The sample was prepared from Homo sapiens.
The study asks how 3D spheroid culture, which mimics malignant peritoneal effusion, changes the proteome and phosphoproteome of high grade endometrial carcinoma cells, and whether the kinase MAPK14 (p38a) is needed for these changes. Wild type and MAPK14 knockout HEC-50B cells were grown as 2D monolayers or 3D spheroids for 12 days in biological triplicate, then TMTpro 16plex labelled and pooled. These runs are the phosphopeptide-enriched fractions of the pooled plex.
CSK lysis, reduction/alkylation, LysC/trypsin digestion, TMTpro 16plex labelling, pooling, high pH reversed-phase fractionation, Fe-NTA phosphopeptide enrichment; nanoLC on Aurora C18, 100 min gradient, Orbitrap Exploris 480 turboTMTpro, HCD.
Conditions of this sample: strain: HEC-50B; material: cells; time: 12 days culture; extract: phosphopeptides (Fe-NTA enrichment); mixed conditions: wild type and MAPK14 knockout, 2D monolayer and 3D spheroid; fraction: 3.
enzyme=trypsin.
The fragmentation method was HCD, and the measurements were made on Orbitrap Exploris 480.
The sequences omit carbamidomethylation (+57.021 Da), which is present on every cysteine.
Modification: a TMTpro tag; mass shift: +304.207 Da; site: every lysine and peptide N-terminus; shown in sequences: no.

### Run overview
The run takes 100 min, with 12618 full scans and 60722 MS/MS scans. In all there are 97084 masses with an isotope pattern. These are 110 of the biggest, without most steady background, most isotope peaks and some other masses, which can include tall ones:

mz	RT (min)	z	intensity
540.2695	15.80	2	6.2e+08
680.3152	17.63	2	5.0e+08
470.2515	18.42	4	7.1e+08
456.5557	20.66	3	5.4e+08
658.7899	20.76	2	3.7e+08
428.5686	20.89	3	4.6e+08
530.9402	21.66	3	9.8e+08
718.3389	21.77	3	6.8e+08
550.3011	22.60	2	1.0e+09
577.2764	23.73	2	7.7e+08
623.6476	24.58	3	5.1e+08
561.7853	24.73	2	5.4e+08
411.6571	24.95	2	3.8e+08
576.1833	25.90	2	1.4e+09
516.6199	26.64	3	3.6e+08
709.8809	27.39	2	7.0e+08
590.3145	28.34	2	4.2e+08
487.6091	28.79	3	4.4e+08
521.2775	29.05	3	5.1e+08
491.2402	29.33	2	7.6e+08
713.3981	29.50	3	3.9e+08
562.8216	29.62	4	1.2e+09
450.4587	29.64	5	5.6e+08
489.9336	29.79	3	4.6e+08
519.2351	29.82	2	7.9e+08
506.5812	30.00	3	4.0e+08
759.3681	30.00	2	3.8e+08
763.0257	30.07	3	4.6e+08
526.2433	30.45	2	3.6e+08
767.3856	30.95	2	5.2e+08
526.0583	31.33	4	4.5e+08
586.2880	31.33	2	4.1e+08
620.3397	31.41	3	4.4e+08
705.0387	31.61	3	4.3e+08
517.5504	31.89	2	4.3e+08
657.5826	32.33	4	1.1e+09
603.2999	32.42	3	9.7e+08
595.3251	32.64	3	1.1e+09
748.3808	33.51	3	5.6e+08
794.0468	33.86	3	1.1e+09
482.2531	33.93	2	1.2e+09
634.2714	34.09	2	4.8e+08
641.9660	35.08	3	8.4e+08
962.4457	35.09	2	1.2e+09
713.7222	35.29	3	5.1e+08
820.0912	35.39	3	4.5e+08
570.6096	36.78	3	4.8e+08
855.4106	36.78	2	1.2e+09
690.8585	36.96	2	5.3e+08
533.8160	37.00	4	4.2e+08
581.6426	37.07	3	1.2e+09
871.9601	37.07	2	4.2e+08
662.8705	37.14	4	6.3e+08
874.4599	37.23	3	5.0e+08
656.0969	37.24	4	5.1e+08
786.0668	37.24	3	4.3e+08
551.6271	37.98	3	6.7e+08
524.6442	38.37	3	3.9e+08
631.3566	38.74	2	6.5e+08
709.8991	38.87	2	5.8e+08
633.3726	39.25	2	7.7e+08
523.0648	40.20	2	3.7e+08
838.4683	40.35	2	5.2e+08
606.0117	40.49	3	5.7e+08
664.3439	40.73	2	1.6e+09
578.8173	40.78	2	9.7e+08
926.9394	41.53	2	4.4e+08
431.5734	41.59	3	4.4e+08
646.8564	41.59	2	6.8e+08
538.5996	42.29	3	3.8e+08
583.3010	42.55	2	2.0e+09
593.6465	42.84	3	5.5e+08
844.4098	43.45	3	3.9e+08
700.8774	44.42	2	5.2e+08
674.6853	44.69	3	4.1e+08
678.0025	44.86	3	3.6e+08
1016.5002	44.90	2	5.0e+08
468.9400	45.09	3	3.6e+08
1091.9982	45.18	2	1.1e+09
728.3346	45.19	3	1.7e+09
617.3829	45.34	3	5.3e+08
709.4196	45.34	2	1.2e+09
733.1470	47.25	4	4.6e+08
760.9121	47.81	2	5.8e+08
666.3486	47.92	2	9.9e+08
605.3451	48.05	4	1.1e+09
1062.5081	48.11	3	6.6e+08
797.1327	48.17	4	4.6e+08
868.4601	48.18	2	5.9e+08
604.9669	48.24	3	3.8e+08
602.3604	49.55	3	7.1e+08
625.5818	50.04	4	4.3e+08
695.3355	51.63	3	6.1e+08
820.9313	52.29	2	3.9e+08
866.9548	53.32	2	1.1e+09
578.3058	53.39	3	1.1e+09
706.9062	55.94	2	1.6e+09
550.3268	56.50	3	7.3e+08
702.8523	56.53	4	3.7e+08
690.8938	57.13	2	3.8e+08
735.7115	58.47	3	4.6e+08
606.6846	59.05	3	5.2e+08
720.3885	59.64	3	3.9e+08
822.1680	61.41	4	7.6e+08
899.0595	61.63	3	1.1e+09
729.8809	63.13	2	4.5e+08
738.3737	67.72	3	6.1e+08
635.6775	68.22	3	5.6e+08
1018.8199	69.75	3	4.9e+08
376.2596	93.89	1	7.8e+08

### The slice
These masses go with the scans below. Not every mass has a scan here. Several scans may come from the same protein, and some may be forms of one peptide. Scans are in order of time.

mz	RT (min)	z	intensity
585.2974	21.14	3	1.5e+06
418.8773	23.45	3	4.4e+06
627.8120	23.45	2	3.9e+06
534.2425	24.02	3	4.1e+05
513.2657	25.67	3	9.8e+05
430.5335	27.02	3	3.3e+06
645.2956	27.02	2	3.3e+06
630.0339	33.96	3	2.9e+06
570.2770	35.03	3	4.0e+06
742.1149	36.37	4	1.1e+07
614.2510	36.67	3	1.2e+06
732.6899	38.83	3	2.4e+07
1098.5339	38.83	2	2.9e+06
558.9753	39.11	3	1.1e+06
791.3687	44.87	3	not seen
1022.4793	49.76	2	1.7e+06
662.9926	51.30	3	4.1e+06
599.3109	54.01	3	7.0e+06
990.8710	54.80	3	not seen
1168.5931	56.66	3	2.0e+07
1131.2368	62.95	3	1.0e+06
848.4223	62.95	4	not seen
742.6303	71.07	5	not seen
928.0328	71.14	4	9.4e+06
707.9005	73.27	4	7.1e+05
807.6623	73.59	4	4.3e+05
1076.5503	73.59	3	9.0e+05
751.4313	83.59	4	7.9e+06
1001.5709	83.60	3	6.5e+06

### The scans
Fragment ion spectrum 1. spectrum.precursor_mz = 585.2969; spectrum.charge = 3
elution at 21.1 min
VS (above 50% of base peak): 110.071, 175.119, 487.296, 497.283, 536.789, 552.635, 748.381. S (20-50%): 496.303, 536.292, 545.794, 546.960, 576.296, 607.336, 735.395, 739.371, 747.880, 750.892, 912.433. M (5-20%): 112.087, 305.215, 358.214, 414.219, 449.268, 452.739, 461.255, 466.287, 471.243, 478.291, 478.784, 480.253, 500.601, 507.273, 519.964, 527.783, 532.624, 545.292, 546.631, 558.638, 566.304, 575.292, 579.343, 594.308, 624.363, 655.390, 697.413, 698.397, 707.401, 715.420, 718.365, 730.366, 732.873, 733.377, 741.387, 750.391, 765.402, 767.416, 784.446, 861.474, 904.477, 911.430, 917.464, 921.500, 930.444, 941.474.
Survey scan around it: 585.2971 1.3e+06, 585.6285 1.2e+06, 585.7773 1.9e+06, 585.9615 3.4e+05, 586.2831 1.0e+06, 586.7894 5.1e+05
Possible sequences:
1. GSSAQHS[Phospho]PSSLRR: 0.99
Identified fragments:
y1	175.12
y6	715.42
y6(2+)	358.21
b2	449.27
b4	607.34
b5	735.40
y6-H2O	697.41
y6-NH3	698.40
y7-H3PO4	784.45
y8-H3PO4	921.50
y8-H3PO4(2+)	461.26
b5-NH3	718.37
b7-H3PO4	941.47
b7-H3PO4(2+)	471.24
b12-H3PO4(2+)	741.39
a4	579.34
a5	707.40
precursor-H3PO4(3+)	552.64
immonium H	110.07
immonium R-NH3	112.09
intact tag	305.22

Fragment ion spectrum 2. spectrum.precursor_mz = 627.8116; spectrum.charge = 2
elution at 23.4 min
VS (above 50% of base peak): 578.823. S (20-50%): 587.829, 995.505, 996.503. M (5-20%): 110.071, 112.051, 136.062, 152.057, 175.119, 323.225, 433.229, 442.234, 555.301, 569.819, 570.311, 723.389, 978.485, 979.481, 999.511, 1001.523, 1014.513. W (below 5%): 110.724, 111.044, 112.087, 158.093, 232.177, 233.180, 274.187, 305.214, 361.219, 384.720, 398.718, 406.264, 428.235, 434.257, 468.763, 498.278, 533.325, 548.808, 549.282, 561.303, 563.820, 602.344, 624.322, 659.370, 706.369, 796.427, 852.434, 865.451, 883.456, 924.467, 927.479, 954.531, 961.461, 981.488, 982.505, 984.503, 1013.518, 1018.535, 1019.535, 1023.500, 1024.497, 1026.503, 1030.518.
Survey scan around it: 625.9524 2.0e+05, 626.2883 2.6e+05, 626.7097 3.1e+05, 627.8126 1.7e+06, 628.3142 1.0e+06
Possible sequences:
1. EVS[Phospho]GHSVR: 0.99
Identified fragments:
y1	175.12
y2	274.19
y3	361.22
y4	498.28
y5	555.30
b1	434.26
b2	533.33
y1-NH3	158.09
y6-H3PO4	624.32
y7-H3PO4	723.39
b3-H3PO4	602.34
b4-H3PO4	659.37
b5-H3PO4	796.43
b5-H3PO4(2+)	398.72
b6-H3PO4	883.46
b6-H3PO4(2+)	442.23
a1	406.26
precursor-H3PO4(2+)	578.82
immonium H	110.07
immonium R-NH3	112.09
intact tag	305.21

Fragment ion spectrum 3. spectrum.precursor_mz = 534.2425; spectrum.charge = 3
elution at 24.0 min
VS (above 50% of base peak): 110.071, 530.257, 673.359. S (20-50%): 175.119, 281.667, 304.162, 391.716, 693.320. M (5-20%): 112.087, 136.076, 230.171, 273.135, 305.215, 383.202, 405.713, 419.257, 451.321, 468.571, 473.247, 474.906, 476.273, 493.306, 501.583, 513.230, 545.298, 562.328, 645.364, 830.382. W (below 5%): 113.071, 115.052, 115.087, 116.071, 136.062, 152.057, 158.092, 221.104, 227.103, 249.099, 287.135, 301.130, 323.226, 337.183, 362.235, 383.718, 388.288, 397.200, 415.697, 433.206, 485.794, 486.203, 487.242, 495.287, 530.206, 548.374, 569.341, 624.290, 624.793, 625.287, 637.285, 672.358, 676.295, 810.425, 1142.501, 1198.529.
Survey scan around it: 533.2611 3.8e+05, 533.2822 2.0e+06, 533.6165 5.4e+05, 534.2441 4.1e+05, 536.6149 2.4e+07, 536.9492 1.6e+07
Possible sequences:
1. GGGS[Phospho]QHYPEER: 0.99
Identified fragments:
y1	175.12
y2	304.16
y3	433.21
y4	530.26
y5	693.32
y6	830.38
y6(2+)	415.70
b1	362.24
b2	419.26
b3	476.27
y1-NH3	158.09
y2-NH3	287.14
y4-NH3	513.23
y5-NH3	676.30
b4-H3PO4	545.30
b5-H3PO4	673.36
b6-H3PO4	810.43
b6-H3PO4(2+)	405.71
b7-H3PO4(2+)	487.24
precursor-H3PO4(3+)	501.58
internal PE	227.10
internal HY-CO	273.14
internal HY	301.13
immonium H	110.07
immonium R-NH3	112.09
immonium Y	136.08
intact tag	305.22

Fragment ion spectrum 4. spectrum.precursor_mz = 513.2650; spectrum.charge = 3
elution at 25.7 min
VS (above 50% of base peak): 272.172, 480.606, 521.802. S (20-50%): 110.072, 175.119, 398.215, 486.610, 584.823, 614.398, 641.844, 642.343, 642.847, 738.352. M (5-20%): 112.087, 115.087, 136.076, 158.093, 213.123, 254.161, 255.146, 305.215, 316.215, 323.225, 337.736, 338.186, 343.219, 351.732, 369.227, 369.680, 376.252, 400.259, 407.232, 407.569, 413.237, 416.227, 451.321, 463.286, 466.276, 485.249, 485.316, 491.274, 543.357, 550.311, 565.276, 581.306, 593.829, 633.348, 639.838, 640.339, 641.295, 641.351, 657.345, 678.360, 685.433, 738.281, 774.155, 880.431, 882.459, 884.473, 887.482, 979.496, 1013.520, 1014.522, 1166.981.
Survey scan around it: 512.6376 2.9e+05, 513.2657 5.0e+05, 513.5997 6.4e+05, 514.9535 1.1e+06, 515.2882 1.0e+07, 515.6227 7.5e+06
Possible sequences:
1. RVAAPQDGS[Phospho]PR: 0.99
Identified fragments:
y1	175.12
y2	272.17
b3(2+)	316.22
b4(2+)	351.73
b5(2+)	400.26
b7(2+)	521.80
b8(2+)	550.31
y1-NH3	158.09
y2-H2O	254.16
y2-NH3	255.15
y4-H3PO4	398.22
y6-H3PO4	641.30
y7-H3PO4	738.35
y7-H3PO4(2+)	369.68
y9-H3PO4	880.43
y10-H3PO4	979.50
b2-NH3	543.36
b3-NH3	614.40
b4-NH3	685.43
b4-NH3(2+)	343.22
b9-H3PO4(2+)	584.82
b10-H3PO4(2+)	633.35
precursor-H3PO4(3+)	480.61
immonium R-NH3	112.09
intact tag	305.22

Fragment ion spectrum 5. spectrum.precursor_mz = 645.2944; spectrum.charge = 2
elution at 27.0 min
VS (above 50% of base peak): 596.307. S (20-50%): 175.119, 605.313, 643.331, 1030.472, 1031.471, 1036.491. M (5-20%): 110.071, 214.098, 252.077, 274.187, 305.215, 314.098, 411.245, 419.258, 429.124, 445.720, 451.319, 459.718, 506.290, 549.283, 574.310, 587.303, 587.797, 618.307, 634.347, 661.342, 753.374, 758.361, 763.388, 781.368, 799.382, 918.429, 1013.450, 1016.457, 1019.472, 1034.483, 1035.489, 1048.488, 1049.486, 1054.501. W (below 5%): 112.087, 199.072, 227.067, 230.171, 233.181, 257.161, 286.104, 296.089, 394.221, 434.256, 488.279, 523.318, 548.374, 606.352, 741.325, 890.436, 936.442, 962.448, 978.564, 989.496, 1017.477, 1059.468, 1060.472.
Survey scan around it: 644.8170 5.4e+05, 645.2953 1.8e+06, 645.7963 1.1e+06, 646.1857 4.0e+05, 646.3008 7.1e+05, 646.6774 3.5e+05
Possible sequences:
1. EDS[Phospho]YHVR: 0.99
Identified fragments:
y1	175.12
y2	274.19
y3	411.25
y4	574.31
b1	434.26
b2	549.28
y2-NH3	257.16
y3-NH3	394.22
y5-H3PO4	643.33
y6-H3PO4	758.36
b3-H3PO4	618.31
b4-H3PO4	781.37
b5-H3PO4	918.43
b5-H3PO4(2+)	459.72
precursor-H3PO4(2+)	596.31
immonium H	110.07
immonium R-NH3	112.09
intact tag	305.22

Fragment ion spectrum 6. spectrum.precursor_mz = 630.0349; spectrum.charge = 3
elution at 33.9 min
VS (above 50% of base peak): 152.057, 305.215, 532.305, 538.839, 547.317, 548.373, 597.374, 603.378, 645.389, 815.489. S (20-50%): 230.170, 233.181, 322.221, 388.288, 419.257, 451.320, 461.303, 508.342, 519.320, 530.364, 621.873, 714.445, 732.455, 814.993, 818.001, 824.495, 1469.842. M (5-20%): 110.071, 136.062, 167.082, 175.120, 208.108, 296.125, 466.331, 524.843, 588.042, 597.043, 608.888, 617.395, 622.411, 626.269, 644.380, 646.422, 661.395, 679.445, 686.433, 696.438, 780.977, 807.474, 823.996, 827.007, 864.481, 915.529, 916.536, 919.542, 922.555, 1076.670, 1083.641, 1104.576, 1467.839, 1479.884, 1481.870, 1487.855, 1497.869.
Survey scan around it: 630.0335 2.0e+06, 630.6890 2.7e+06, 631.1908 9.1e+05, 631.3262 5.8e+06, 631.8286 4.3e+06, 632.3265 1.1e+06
Possible sequences:
1. NQPKPS[Phospho]PK: 0.99
Identified fragments:
y1	451.32
y2	548.37
y7	1469.84
b1	419.26
b2	547.32
b4	1076.67
b4(2+)	538.84
y2-H2O	530.36
y3-H3PO4	617.40
y4-H3PO4	714.45
y7-H3PO4(2+)	686.43
b6-H3PO4(2+)	621.87
a2	519.32
precursor-H3PO4(3+)	597.37
intact tag	305.22

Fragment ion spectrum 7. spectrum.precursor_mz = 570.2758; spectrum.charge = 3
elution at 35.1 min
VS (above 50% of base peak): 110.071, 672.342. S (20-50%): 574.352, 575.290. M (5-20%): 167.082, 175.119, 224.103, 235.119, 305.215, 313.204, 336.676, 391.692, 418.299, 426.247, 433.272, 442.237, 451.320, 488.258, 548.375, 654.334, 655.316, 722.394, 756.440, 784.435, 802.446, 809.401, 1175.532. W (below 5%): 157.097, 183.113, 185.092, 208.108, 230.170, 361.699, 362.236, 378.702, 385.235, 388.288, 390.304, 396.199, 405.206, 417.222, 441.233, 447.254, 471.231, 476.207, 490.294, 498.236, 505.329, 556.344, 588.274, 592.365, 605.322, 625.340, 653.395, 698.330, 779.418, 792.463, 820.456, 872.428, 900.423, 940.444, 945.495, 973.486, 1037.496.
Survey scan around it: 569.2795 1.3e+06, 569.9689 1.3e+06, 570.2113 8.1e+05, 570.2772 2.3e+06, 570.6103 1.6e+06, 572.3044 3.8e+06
Possible sequences:
1. ISS[Phospho]PMHPSAGGQR: 0.98
Identified fragments:
y1	175.12
y4	417.22
y5	488.26
y6	575.29
y7(2+)	336.68
y8	809.40
y8(2+)	405.21
y9	940.44
b1	418.30
b2	505.33
b5	900.42
y5-NH3	471.23
y7-H2O	654.33
y7-NH3	655.32
y8-H2O(2+)	396.20
b3-H3PO4	574.35
b5-H3PO4	802.45
a1	390.30
a5	872.43
internal PS-CO	157.10
internal PS-H2O	167.08
internal PS	185.09
internal HP	235.12
immonium H	110.07
intact tag	305.22

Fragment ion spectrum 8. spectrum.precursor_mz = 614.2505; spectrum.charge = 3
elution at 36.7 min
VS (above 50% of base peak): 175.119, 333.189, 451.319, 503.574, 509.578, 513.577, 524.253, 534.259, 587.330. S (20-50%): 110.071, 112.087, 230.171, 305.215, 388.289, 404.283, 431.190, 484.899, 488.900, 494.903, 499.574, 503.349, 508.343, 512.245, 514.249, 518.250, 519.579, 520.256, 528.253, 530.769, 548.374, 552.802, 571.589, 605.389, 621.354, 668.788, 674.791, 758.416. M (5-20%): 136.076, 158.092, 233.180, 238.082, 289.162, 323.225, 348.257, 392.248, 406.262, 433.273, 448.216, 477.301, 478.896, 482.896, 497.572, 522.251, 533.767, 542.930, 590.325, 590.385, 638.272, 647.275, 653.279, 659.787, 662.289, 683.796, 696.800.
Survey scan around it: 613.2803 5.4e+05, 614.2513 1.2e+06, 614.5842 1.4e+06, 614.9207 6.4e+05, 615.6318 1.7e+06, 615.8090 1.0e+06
Possible sequences: no peptide assigned

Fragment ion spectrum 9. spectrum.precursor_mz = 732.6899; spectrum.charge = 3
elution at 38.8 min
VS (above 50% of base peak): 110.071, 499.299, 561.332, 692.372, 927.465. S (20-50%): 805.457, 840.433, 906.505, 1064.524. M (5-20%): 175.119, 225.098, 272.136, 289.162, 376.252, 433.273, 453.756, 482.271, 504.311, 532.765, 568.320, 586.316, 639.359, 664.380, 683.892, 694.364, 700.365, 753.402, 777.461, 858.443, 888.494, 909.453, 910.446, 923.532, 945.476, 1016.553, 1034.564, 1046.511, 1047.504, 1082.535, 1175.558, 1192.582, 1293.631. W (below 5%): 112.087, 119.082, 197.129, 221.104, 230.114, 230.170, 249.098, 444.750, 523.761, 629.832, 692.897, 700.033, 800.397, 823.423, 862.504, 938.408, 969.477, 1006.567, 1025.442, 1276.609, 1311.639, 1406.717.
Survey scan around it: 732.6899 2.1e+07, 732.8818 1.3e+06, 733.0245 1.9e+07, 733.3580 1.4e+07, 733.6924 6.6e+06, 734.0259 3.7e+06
Possible sequences:
1. AGAGMITQHSSNAS[Phospho]PINR: 0.99
Identified fragments:
y1	175.12
y2	289.16
y4	499.30
y8	938.41
y9	1025.44
b1	376.25
b2	433.27
b3	504.31
b4	561.33
b5	692.37
b6	805.46
b7	906.51
b8	1034.56
b9(2+)	586.32
b10(2+)	629.83
y2-NH3	272.14
y4-NH3	482.27
y5-H3PO4	568.32
y6-H3PO4	639.36
y7-H3PO4	753.40
y8-H3PO4	840.43
y9-H3PO4	927.47
y10-H3PO4	1064.52
y10-H3PO4(2+)	532.77
y11-H3PO4	1192.58
y12-H3PO4	1293.63
y13-H3PO4	1406.72
b7-H2O	888.49
b8-H2O	1016.55
b14-H3PO4(2+)	800.40
a5	664.38
a6	777.46
a8	1006.57
precursor-H3PO4(3+)	700.03
internal HS	225.10
internal TQ	230.11
immonium H	110.07
immonium R-NH3	112.09
precursor-H3PO4(3+) 13C	700.37

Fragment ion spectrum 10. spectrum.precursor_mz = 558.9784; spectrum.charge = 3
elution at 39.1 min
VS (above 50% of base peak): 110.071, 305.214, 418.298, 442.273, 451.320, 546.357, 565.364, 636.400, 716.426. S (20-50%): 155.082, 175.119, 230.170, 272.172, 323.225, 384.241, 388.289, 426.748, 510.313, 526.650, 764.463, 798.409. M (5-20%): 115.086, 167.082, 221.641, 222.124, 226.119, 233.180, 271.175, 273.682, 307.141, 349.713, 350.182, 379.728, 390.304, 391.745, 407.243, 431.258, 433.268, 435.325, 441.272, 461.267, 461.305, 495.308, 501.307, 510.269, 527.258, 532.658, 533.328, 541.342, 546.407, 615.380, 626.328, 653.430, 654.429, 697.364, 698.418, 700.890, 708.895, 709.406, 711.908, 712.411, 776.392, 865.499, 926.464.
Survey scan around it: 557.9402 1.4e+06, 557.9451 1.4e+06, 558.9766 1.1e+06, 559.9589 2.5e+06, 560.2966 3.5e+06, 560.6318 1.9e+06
Possible sequences:
1. LQS[Phospho]TPGAANK: 0.50
2. LQST[Phospho]PGAANK: 0.40
Localization is not certain.
Identified fragments, assuming the first:
y1	451.32
y2	565.36
y3	636.40
y5	764.46
y6(2+)	431.26
b1	418.30
b2	546.36
b3-H3PO4	615.38
b4-H3PO4	716.43
a1	390.30
internal PGA	226.12
intact tag	305.21

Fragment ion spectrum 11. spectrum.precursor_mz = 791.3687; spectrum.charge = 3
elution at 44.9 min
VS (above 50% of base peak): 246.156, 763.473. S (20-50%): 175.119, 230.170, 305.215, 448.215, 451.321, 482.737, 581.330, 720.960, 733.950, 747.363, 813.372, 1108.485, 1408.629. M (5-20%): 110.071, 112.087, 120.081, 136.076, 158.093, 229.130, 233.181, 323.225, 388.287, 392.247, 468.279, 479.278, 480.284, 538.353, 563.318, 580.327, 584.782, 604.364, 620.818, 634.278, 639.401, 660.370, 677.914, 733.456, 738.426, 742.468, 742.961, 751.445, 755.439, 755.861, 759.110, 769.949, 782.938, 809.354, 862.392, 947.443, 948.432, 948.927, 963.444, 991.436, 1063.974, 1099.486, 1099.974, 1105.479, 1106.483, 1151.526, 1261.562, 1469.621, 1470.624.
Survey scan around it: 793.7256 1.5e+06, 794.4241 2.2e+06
Possible sequences:
1. GDRSEDFGVNEDLADSDAR: 0.99
Identified fragments:
y1	175.12
y2	246.16
y4	448.22
y6	634.28
y7	747.36
y8	862.39
y9	991.44
y10	1105.48
y12	1261.56
y13	1408.63
y17(2+)	948.43
b6(2+)	482.74
b8(2+)	584.78
b11(2+)	755.86
b12(2+)	813.37
b17(2+)	1063.97
b18(2+)	1099.49
y1-NH3	158.09
y2-NH3	229.13
b6-NH3	947.44
b8-NH3	1151.53
immonium R-NH3	112.09
immonium F	120.08
intact tag	305.22
y17(2+) 13C	948.93
y10 13C	1106.48

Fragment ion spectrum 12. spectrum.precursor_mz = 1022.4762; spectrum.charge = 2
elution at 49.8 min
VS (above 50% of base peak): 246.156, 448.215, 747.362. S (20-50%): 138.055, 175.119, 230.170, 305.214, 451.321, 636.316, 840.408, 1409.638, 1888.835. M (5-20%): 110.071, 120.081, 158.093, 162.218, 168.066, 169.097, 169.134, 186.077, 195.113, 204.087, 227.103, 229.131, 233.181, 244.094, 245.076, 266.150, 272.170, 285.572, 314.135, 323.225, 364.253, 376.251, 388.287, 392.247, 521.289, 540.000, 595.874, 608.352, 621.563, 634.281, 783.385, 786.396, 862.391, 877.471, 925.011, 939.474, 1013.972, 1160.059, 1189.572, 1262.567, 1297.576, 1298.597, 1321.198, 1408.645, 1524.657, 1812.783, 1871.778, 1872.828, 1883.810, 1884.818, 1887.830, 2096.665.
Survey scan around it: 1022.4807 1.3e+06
Against scan 11, this peptide measures about 328.15 Da lighter. Shared peaks include scan 11's y1, y2, y4, y6, y7, y8 and y13.
Possible sequences:
1. SEDFGVNEDLADSDAR: 0.99
Identified fragments:
y1	175.12
y2	246.16
y4	448.22
y6	634.28
y7	747.36
y8	862.39
y13	1408.65
b1	392.25
b2	521.29
b3	636.32
b4	783.39
b5	840.41
b6	939.47
b9	1297.58
y1-NH3	158.09
y2-NH3	229.13
a1	364.25
internal NE	244.09
internal ED	245.08
immonium F	120.08
intact tag	305.21

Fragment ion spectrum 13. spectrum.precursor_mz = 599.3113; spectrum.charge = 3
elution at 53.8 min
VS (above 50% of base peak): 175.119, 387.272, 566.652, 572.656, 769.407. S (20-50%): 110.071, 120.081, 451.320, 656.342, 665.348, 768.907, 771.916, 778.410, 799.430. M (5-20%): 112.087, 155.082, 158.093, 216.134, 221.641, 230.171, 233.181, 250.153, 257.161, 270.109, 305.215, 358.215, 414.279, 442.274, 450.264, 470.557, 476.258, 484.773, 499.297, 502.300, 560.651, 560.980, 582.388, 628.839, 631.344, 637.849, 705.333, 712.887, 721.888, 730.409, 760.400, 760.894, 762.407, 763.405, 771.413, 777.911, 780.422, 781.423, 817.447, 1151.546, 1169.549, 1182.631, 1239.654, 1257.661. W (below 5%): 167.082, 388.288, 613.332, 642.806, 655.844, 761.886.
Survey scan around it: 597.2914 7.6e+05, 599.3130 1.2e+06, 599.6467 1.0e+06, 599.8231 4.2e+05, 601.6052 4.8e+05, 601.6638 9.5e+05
Possible sequences:
1. HGPFRS[Phospho]VEDLVR: 0.99
Identified fragments:
y1	175.12
y3	387.27
y4	502.30
y5	631.34
y6	730.41
b1	442.27
b1(2+)	221.64
b2	499.30
b2(2+)	250.15
b5(2+)	450.26
b9(2+)	705.33
y1-NH3	158.09
y2-NH3	257.16
y5-H2O	613.33
y7-H3PO4	799.43
y11-H3PO4(2+)	628.84
b6-H3PO4(2+)	484.77
b9-H3PO4(2+)	656.34
b10-H3PO4(2+)	712.89
a1	414.28
precursor-H3PO4(3+)	566.65
internal GP	155.08
immonium H	110.07
immonium R-NH3	112.09
immonium F	120.08
intact tag	305.22

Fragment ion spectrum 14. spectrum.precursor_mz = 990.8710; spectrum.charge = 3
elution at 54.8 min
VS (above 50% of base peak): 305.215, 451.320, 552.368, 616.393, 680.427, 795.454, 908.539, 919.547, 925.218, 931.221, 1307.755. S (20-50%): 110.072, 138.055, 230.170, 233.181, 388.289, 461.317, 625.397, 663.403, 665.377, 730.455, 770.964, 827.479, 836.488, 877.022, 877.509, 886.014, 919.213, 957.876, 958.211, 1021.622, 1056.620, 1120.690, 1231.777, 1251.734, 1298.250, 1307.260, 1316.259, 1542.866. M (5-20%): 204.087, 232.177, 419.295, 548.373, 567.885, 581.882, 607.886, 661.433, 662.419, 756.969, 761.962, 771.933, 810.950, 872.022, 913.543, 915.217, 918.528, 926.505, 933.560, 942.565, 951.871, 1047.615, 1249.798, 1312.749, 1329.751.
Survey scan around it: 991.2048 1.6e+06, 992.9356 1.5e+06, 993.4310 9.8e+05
Possible sequences:
1. RISS[Phospho]KS[Phospho]PGHMVILDQTK isolated at M+1: 0.90
2. RIS[Phospho]SKS[Phospho]PGHMVILDQTK isolated at M+1: 0.05
Localization is not certain.
Identified fragments, assuming the first:
y1	451.32
y2	552.37
y3	680.43
y4	795.45
y5	908.54
y6	1021.62
y7	1120.69
y8	1251.73
y11	1542.87
y11(2+)	771.93
b1	461.32
b3	661.43
y3-H2O	662.42
y3-NH3	663.40
b4-H3PO4	730.46
b5-H3PO4(2+)	581.88
b6-H3PO4	1329.75
b6-H3PO4(2+)	665.38
b9-H3PO4(2+)	810.95
precursor-H3PO4(3+)	957.88
immonium H	110.07
intact tag	305.22
precursor-H3PO4(3+) 13C	958.21

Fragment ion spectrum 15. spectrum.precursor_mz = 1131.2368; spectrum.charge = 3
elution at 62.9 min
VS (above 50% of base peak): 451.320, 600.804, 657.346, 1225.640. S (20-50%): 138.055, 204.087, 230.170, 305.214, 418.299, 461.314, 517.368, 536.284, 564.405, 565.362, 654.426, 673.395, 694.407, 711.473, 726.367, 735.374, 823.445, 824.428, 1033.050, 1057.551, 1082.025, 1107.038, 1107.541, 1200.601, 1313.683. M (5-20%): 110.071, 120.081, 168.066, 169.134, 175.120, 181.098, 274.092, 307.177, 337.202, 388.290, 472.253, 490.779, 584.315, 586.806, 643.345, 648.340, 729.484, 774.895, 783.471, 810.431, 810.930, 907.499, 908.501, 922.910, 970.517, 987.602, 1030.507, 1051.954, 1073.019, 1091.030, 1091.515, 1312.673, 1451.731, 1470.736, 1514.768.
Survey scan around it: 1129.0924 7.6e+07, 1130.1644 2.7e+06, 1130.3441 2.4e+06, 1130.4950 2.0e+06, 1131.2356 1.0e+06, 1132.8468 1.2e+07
Possible sequences:
1. IVHECQELSS[Phospho]PVITTSPASFEENK isolated at M+1: 0.90
2. IVHECQELS[Phospho]SPVITTSPASFEENK isolated at M+1: 0.05
Localization is not certain.
Identified fragments, assuming the first:
y1	451.32
y2	565.36
y3	694.41
y4	823.45
y5	970.52
y6	1057.55
y8	1225.64
y9	1312.67
y11	1514.77
b1	418.30
b2	517.37
b3	654.43
b4	783.47
b5(2+)	472.25
b6(2+)	536.28
b7	1200.60
b7(2+)	600.80
b8	1313.68
b8(2+)	657.35
y16-H2O(2+)	1030.51
b8-H2O(2+)	648.34
b10-H3PO4(2+)	735.37
immonium H	110.07
immonium F	120.08
intact tag	305.21

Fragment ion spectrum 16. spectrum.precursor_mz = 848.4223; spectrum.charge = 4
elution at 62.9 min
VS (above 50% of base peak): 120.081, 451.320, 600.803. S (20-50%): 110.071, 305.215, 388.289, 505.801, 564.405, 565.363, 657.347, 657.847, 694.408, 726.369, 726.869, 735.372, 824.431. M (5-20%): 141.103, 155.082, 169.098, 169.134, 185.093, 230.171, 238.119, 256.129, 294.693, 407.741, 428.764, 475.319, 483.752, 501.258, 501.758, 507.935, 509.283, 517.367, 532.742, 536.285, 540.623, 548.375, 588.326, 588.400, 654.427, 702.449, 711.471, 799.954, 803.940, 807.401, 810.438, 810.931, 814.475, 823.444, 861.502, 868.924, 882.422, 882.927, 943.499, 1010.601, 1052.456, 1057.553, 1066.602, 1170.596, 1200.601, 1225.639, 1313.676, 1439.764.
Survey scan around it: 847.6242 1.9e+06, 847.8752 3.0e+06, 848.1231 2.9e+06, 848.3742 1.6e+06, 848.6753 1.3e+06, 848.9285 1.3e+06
Possible sequences:
1. IVHECQELSS[Phospho]PVITTSPASFEENK: 0.85
2. IVHECQELS[Phospho]SPVITTSPASFEENK: 0.15
Localization is not certain.
Identified fragments, assuming the first:
y1	451.32
y2	565.36
y3	694.41
y4	823.44
y6	1057.55
y8	1225.64
b2	517.37
b3	654.43
b5	943.50
b6(2+)	536.29
b7	1200.60
b7(2+)	600.80
b8	1313.68
b8(2+)	657.35
b12(2+)	882.42
b10-H3PO4(2+)	735.37
internal PA-CO	141.10
internal PA	169.10
internal SP	185.09
internal SPA-H2O	238.12
internal SPA	256.13
immonium H	110.07
immonium F	120.08
intact tag	305.22
b8(2+) 13C	657.85
b12(2+) 13C	882.93

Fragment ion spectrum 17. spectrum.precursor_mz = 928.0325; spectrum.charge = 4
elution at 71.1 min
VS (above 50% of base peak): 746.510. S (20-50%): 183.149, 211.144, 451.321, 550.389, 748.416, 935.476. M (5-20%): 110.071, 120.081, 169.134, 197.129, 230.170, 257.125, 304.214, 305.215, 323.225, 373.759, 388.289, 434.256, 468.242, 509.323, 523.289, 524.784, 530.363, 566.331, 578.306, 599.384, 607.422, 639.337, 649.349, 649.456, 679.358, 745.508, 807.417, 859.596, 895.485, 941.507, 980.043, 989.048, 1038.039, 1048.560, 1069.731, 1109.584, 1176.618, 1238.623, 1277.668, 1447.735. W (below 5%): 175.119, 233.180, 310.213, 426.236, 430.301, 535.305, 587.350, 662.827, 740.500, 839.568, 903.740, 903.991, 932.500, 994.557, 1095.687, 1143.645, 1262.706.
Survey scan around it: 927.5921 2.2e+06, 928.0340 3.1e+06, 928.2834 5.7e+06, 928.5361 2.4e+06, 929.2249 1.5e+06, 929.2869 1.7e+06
Possible sequences:
1. EGSTQQLQTTS[Phospho]PKPLVQQPILPVVK: 0.90
2. EGSTQQLQTT[Phospho]SPKPLVQQPILPVVK: 0.10
Localization is not certain.
Identified fragments, assuming the first:
y1	451.32
y2	550.39
y3	649.46
y4	746.51
y4(2+)	373.76
y5	859.60
y5(2+)	430.30
y7	1069.73
b1	434.26
b3	578.31
b4	679.36
b5	807.42
b6	935.48
b7	1048.56
b8	1176.62
b9	1277.67
b13(2+)	1038.04
b11-H3PO4	1447.74
b13-H3PO4(2+)	989.05
b16-H3PO4(2+)	1143.65
internal PV-CO	169.13
internal PL-CO	183.15
internal PV	197.13
internal PL	211.14
internal QQ	257.13
internal PLV	310.21
internal PK	530.36
internal PLVQQ	566.33
internal PKPL	740.50
internal PKPLV	839.57
intact tag	305.22

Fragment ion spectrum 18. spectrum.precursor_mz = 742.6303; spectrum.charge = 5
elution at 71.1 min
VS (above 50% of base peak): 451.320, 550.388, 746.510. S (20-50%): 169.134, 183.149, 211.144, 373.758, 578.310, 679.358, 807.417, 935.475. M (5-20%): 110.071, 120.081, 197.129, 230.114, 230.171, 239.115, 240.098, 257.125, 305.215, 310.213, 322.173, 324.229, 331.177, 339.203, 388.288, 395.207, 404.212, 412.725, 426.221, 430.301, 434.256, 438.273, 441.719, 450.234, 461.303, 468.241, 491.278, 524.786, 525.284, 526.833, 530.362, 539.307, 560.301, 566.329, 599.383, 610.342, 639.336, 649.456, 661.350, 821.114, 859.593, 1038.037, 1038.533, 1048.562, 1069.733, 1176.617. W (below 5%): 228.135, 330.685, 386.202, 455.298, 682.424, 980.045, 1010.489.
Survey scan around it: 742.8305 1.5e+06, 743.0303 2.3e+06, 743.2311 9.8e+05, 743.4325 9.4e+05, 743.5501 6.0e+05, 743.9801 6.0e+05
The same neutral mass as scan 17, at another charge and at about the same time. Recurring here: scan 17's y1, y2, y3, y4, y4(2+), y5, y5(2+) and y7.
Possible sequences:
1. EGSTQQLQTTS[Phospho]PKPLVQQPILPVVK: 0.85
2. EGSTQQLQTT[Phospho]SPKPLVQQPILPVVK: 0.10
Localization is not certain.
Identified fragments, assuming the first:
y1	451.32
y2	550.39
y3	649.46
y4	746.51
y4(2+)	373.76
y5	859.59
y5(2+)	430.30
y7	1069.73
b1	434.26
b2	491.28
b3	578.31
b4	679.36
b5	807.42
b6	935.48
b7	1048.56
b8	1176.62
b13(2+)	1038.04
b3-H2O	560.30
b4-H2O	661.35
internal PV-CO	169.13
internal PL-CO	183.15
internal PV	197.13
internal PL	211.14
internal VQ	228.14
internal TQ	230.11
internal QQ	257.13
internal PLV	310.21
internal PIL	324.23
internal QPI	339.20
internal PLVQ	438.27
internal PK	530.36
internal PLVQQ	566.33
intact tag	305.22
b13(2+) 13C	1038.53

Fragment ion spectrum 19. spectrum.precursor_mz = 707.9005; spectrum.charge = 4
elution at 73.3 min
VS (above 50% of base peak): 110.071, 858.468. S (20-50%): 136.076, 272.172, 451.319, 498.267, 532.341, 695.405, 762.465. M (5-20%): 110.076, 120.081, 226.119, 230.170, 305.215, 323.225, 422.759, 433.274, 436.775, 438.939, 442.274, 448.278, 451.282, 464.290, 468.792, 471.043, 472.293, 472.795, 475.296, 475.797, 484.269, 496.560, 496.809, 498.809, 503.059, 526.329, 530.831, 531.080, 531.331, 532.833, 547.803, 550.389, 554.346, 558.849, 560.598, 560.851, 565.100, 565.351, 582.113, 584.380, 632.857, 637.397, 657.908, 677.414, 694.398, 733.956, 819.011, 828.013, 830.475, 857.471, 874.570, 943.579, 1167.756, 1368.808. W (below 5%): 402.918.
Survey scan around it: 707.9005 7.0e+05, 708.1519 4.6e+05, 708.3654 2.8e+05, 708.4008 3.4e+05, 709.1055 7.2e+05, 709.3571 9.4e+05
Possible sequences:
1. QVYYHVLGLGEPLALKS[Phospho]PR: 0.99
Identified fragments:
y2	272.17
b1	433.27
b2	532.34
b3	695.41
b4	858.47
b5(2+)	498.27
b6(2+)	547.80
b8(2+)	632.86
y5-NH3(2+)	484.27
y8-H3PO4	1167.76
y8-H3PO4(2+)	584.38
y10-H3PO4(2+)	677.41
y11-H3PO4(2+)	733.96
y12-H3PO4(2+)	762.47
y13-H3PO4(2+)	819.01
a4	830.48
immonium H	110.07
immonium Y	136.08
intact tag	305.22

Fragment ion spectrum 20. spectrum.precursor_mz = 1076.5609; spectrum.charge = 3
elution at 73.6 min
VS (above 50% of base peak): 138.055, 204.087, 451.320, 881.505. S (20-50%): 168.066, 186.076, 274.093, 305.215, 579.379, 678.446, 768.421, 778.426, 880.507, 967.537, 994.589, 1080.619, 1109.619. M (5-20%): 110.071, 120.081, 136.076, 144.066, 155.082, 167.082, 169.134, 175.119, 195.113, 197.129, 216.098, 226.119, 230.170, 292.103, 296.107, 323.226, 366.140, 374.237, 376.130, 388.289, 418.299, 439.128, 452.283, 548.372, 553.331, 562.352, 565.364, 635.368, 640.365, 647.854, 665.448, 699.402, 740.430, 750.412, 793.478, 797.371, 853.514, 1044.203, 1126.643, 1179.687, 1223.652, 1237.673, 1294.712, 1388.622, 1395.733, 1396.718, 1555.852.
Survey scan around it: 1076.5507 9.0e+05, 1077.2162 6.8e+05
Possible sequences:
1. FTSQLLDQGTSQCYDVLSSDVQK: 0.90
Identified fragments:
y1	451.32
y2	579.38
y3	678.45
y4	793.48
y5	880.51
y6	967.54
y7	1080.62
y8	1179.69
b1	452.28
b2	553.33
b3	640.37
b4	768.42
b5	881.51
b6	994.59
b7	1109.62
b8	1237.67
b10	1395.73
y2-NH3	562.35
b4-H2O	750.41
a4	740.43
a5	853.51
internal SQ	216.10
internal SQC	376.13
internal CYD	439.13
immonium F	120.08
immonium Y	136.08
intact tag	305.22

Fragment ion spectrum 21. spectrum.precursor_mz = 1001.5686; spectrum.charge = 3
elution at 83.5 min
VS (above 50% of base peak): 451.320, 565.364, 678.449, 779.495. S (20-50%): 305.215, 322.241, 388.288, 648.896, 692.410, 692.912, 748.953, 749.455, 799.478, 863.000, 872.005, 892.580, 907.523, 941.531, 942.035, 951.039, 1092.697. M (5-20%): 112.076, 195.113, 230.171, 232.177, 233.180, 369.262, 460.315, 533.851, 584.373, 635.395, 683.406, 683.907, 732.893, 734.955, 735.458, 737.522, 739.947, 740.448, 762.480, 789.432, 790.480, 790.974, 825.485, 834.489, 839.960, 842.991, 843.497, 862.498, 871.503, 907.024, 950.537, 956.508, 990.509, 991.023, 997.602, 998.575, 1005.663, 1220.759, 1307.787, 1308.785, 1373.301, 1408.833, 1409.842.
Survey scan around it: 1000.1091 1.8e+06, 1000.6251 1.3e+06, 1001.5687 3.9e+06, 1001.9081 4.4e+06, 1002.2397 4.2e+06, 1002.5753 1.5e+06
Possible sequences:
1. KLS[Phospho]FTESLTSGASLLTLNK: 0.99
Identified fragments:
y1	451.32
y2	565.36
y3	678.45
y4	779.50
y5	892.58
y6	1005.66
y7	1092.70
y9	1220.76
y10	1307.79
y11	1408.83
b1	737.52
b1(2+)	369.26
b3-H3PO4(2+)	460.32
b4-H3PO4(2+)	533.85
b5-H3PO4(2+)	584.37
b6-H3PO4(2+)	648.90
b7-H3PO4(2+)	692.41
b7-NH3(2+)	732.89
b8-H3PO4(2+)	748.95
b8-NH3(2+)	789.43
b9-H3PO4(2+)	799.48
b9-NH3(2+)	839.96
b10-H3PO4(2+)	842.99
b11-H3PO4(2+)	871.50
b12-H3PO4(2+)	907.02
b13-H3PO4(2+)	950.54
intact tag	305.22
b7-H3PO4(2+) 13C	692.91
b8-H3PO4(2+) 13C	749.46
b10-H3PO4(2+) 13C	843.50
b11-H3PO4(2+) 13C	872.01
b12-H3PO4(2+) 13C	907.52
b13-H3PO4(2+) 13C	951.04
y10 13C	1308.79
y11 13C	1409.84

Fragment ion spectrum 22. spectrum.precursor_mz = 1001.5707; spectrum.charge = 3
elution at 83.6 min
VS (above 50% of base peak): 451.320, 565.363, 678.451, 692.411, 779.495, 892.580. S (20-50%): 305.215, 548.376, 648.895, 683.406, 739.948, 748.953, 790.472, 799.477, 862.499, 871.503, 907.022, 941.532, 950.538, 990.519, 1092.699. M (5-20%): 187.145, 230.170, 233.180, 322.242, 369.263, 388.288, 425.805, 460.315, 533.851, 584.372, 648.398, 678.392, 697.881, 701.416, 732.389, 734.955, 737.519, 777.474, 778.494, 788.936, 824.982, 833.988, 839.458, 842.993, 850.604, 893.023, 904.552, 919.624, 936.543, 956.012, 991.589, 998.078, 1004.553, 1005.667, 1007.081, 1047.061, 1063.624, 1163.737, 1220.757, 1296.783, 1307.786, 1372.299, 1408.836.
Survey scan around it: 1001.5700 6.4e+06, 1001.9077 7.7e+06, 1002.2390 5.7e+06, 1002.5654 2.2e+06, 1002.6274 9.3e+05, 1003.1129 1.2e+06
Same precursor as scan 21 and at about the same time. Shared peaks include that scan's y3, y4, y5, y6, y7, y9, y10 and y11.
Possible sequences:
1. KLS[Phospho]FTESLTSGASLLTLNK: 0.99
Identified fragments:
y1	451.32
y2	565.36
y3	678.45
y4	779.50
y5	892.58
y6	1005.67
y7	1092.70
y8	1163.74
y9	1220.76
y10	1307.79
y11	1408.84
b1	737.52
b1(2+)	369.26
b2	850.60
b2(2+)	425.81
b6(2+)	697.88
b12(2+)	956.01
b3-H3PO4	919.62
b3-H3PO4(2+)	460.32
b4-H3PO4(2+)	533.85
b5-H3PO4(2+)	584.37
b6-H3PO4	1296.78
b6-H3PO4(2+)	648.90
b7-H3PO4(2+)	692.41
b7-H2O(2+)	732.39
b8-H3PO4(2+)	748.95
b8-H2O(2+)	788.94
b9-H3PO4(2+)	799.48
b9-H2O(2+)	839.46
b10-H3PO4(2+)	842.99
b11-H3PO4(2+)	871.50
b12-H3PO4(2+)	907.02
b13-H3PO4(2+)	950.54
b13-H2O(2+)	990.52
b14-H3PO4(2+)	1007.08
b14-H2O(2+)	1047.06
b15-H3PO4(2+)	1063.62
intact tag	305.22

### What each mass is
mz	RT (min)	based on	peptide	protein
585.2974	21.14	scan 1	GSSAQHS[Phospho]PSSLRR	EEPD1
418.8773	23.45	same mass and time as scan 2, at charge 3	EVS[Phospho]GHSVR	SLTM
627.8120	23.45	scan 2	EVS[Phospho]GHSVR	SLTM
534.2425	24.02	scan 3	GGGS[Phospho]QHYPEER	SLTM
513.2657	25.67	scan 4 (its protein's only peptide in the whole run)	RVAAPQDGS[Phospho]PR	SRA1 (rests on one peptide)
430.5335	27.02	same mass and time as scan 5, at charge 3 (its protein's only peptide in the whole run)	EDS[Phospho]YHVR	CLK2 (rests on one peptide)
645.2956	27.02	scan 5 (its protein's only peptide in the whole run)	EDS[Phospho]YHVR	CLK2 (rests on one peptide)
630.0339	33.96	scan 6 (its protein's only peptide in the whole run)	NQPKPS[Phospho]PK	LRPAP1 (rests on one peptide)
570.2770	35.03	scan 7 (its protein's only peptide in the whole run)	ISS[Phospho]PMHPSAGGQR	SUPT5H (rests on one peptide)
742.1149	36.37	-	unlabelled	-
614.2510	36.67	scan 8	unlabelled	-
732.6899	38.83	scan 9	AGAGMITQHSSNAS[Phospho]PINR	SLTM
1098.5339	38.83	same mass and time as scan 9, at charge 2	AGAGMITQHSSNAS[Phospho]PINR	SLTM
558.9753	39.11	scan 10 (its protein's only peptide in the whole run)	LQS[Phospho]TPGAANK (site uncertain)	DCP1B (rests on one peptide)
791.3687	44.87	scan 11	GDRSEDFGVNEDLADSDAR	ANXA1
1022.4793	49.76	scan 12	SEDFGVNEDLADSDAR	ANXA1
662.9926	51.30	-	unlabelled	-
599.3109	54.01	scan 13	HGPFRS[Phospho]VEDLVR	EEPD1
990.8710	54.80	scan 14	RISS[Phospho]KS[Phospho]PGHMVILDQTK isolated at M+1 (site uncertain)	SLTM
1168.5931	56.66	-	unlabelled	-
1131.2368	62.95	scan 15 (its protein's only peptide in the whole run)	IVHECQELSS[Phospho]PVITTSPASFEENK isolated at M+1 (site uncertain)	BDP1 (rests on one peptide)
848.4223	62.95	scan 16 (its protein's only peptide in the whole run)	IVHECQELSS[Phospho]PVITTSPASFEENK (site uncertain)	BDP1 (rests on one peptide)
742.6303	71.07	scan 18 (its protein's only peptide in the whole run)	EGSTQQLQTTS[Phospho]PKPLVQQPILPVVK (site uncertain)	RBM26 (rests on one peptide)
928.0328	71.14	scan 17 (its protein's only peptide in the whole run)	EGSTQQLQTTS[Phospho]PKPLVQQPILPVVK (site uncertain)	RBM26 (rests on one peptide)
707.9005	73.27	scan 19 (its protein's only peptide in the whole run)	QVYYHVLGLGEPLALKS[Phospho]PR	NRM (rests on one peptide)
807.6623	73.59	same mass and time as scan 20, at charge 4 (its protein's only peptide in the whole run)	FTSQLLDQGTSQCYDVLSSDVQK	GNPAT (rests on one peptide)
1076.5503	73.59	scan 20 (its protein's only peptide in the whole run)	FTSQLLDQGTSQCYDVLSSDVQK	GNPAT (rests on one peptide)
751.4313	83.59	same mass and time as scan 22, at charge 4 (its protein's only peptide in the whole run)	KLS[Phospho]FTESLTSGASLLTLNK	NFKB1 (rests on one peptide)
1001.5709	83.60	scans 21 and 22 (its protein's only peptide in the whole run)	KLS[Phospho]FTESLTSGASLLTLNK	NFKB1 (rests on one peptide)

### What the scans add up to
- Scans 1 and 13: 2 peptides of Endonuclease/exonuclease/phosphatase family domain-containing protein 1 (EEPD1, Q7L9B9). These scans cover residues 104-116 and 168-179 of its 569 residues.
- Scans 2, 3, 9 and 14: 4 peptides of SAFB-like transcription modulator (SLTM, Q9NWH9). These scans cover residues 548-564, 907-914, 941-951 and 989-1006 of its 1034 residues.
- Scans 11 and 12: 2 peptides of Annexin A1 (ANXA1, P04083). These scans cover residues 186-204 of its 346 residues.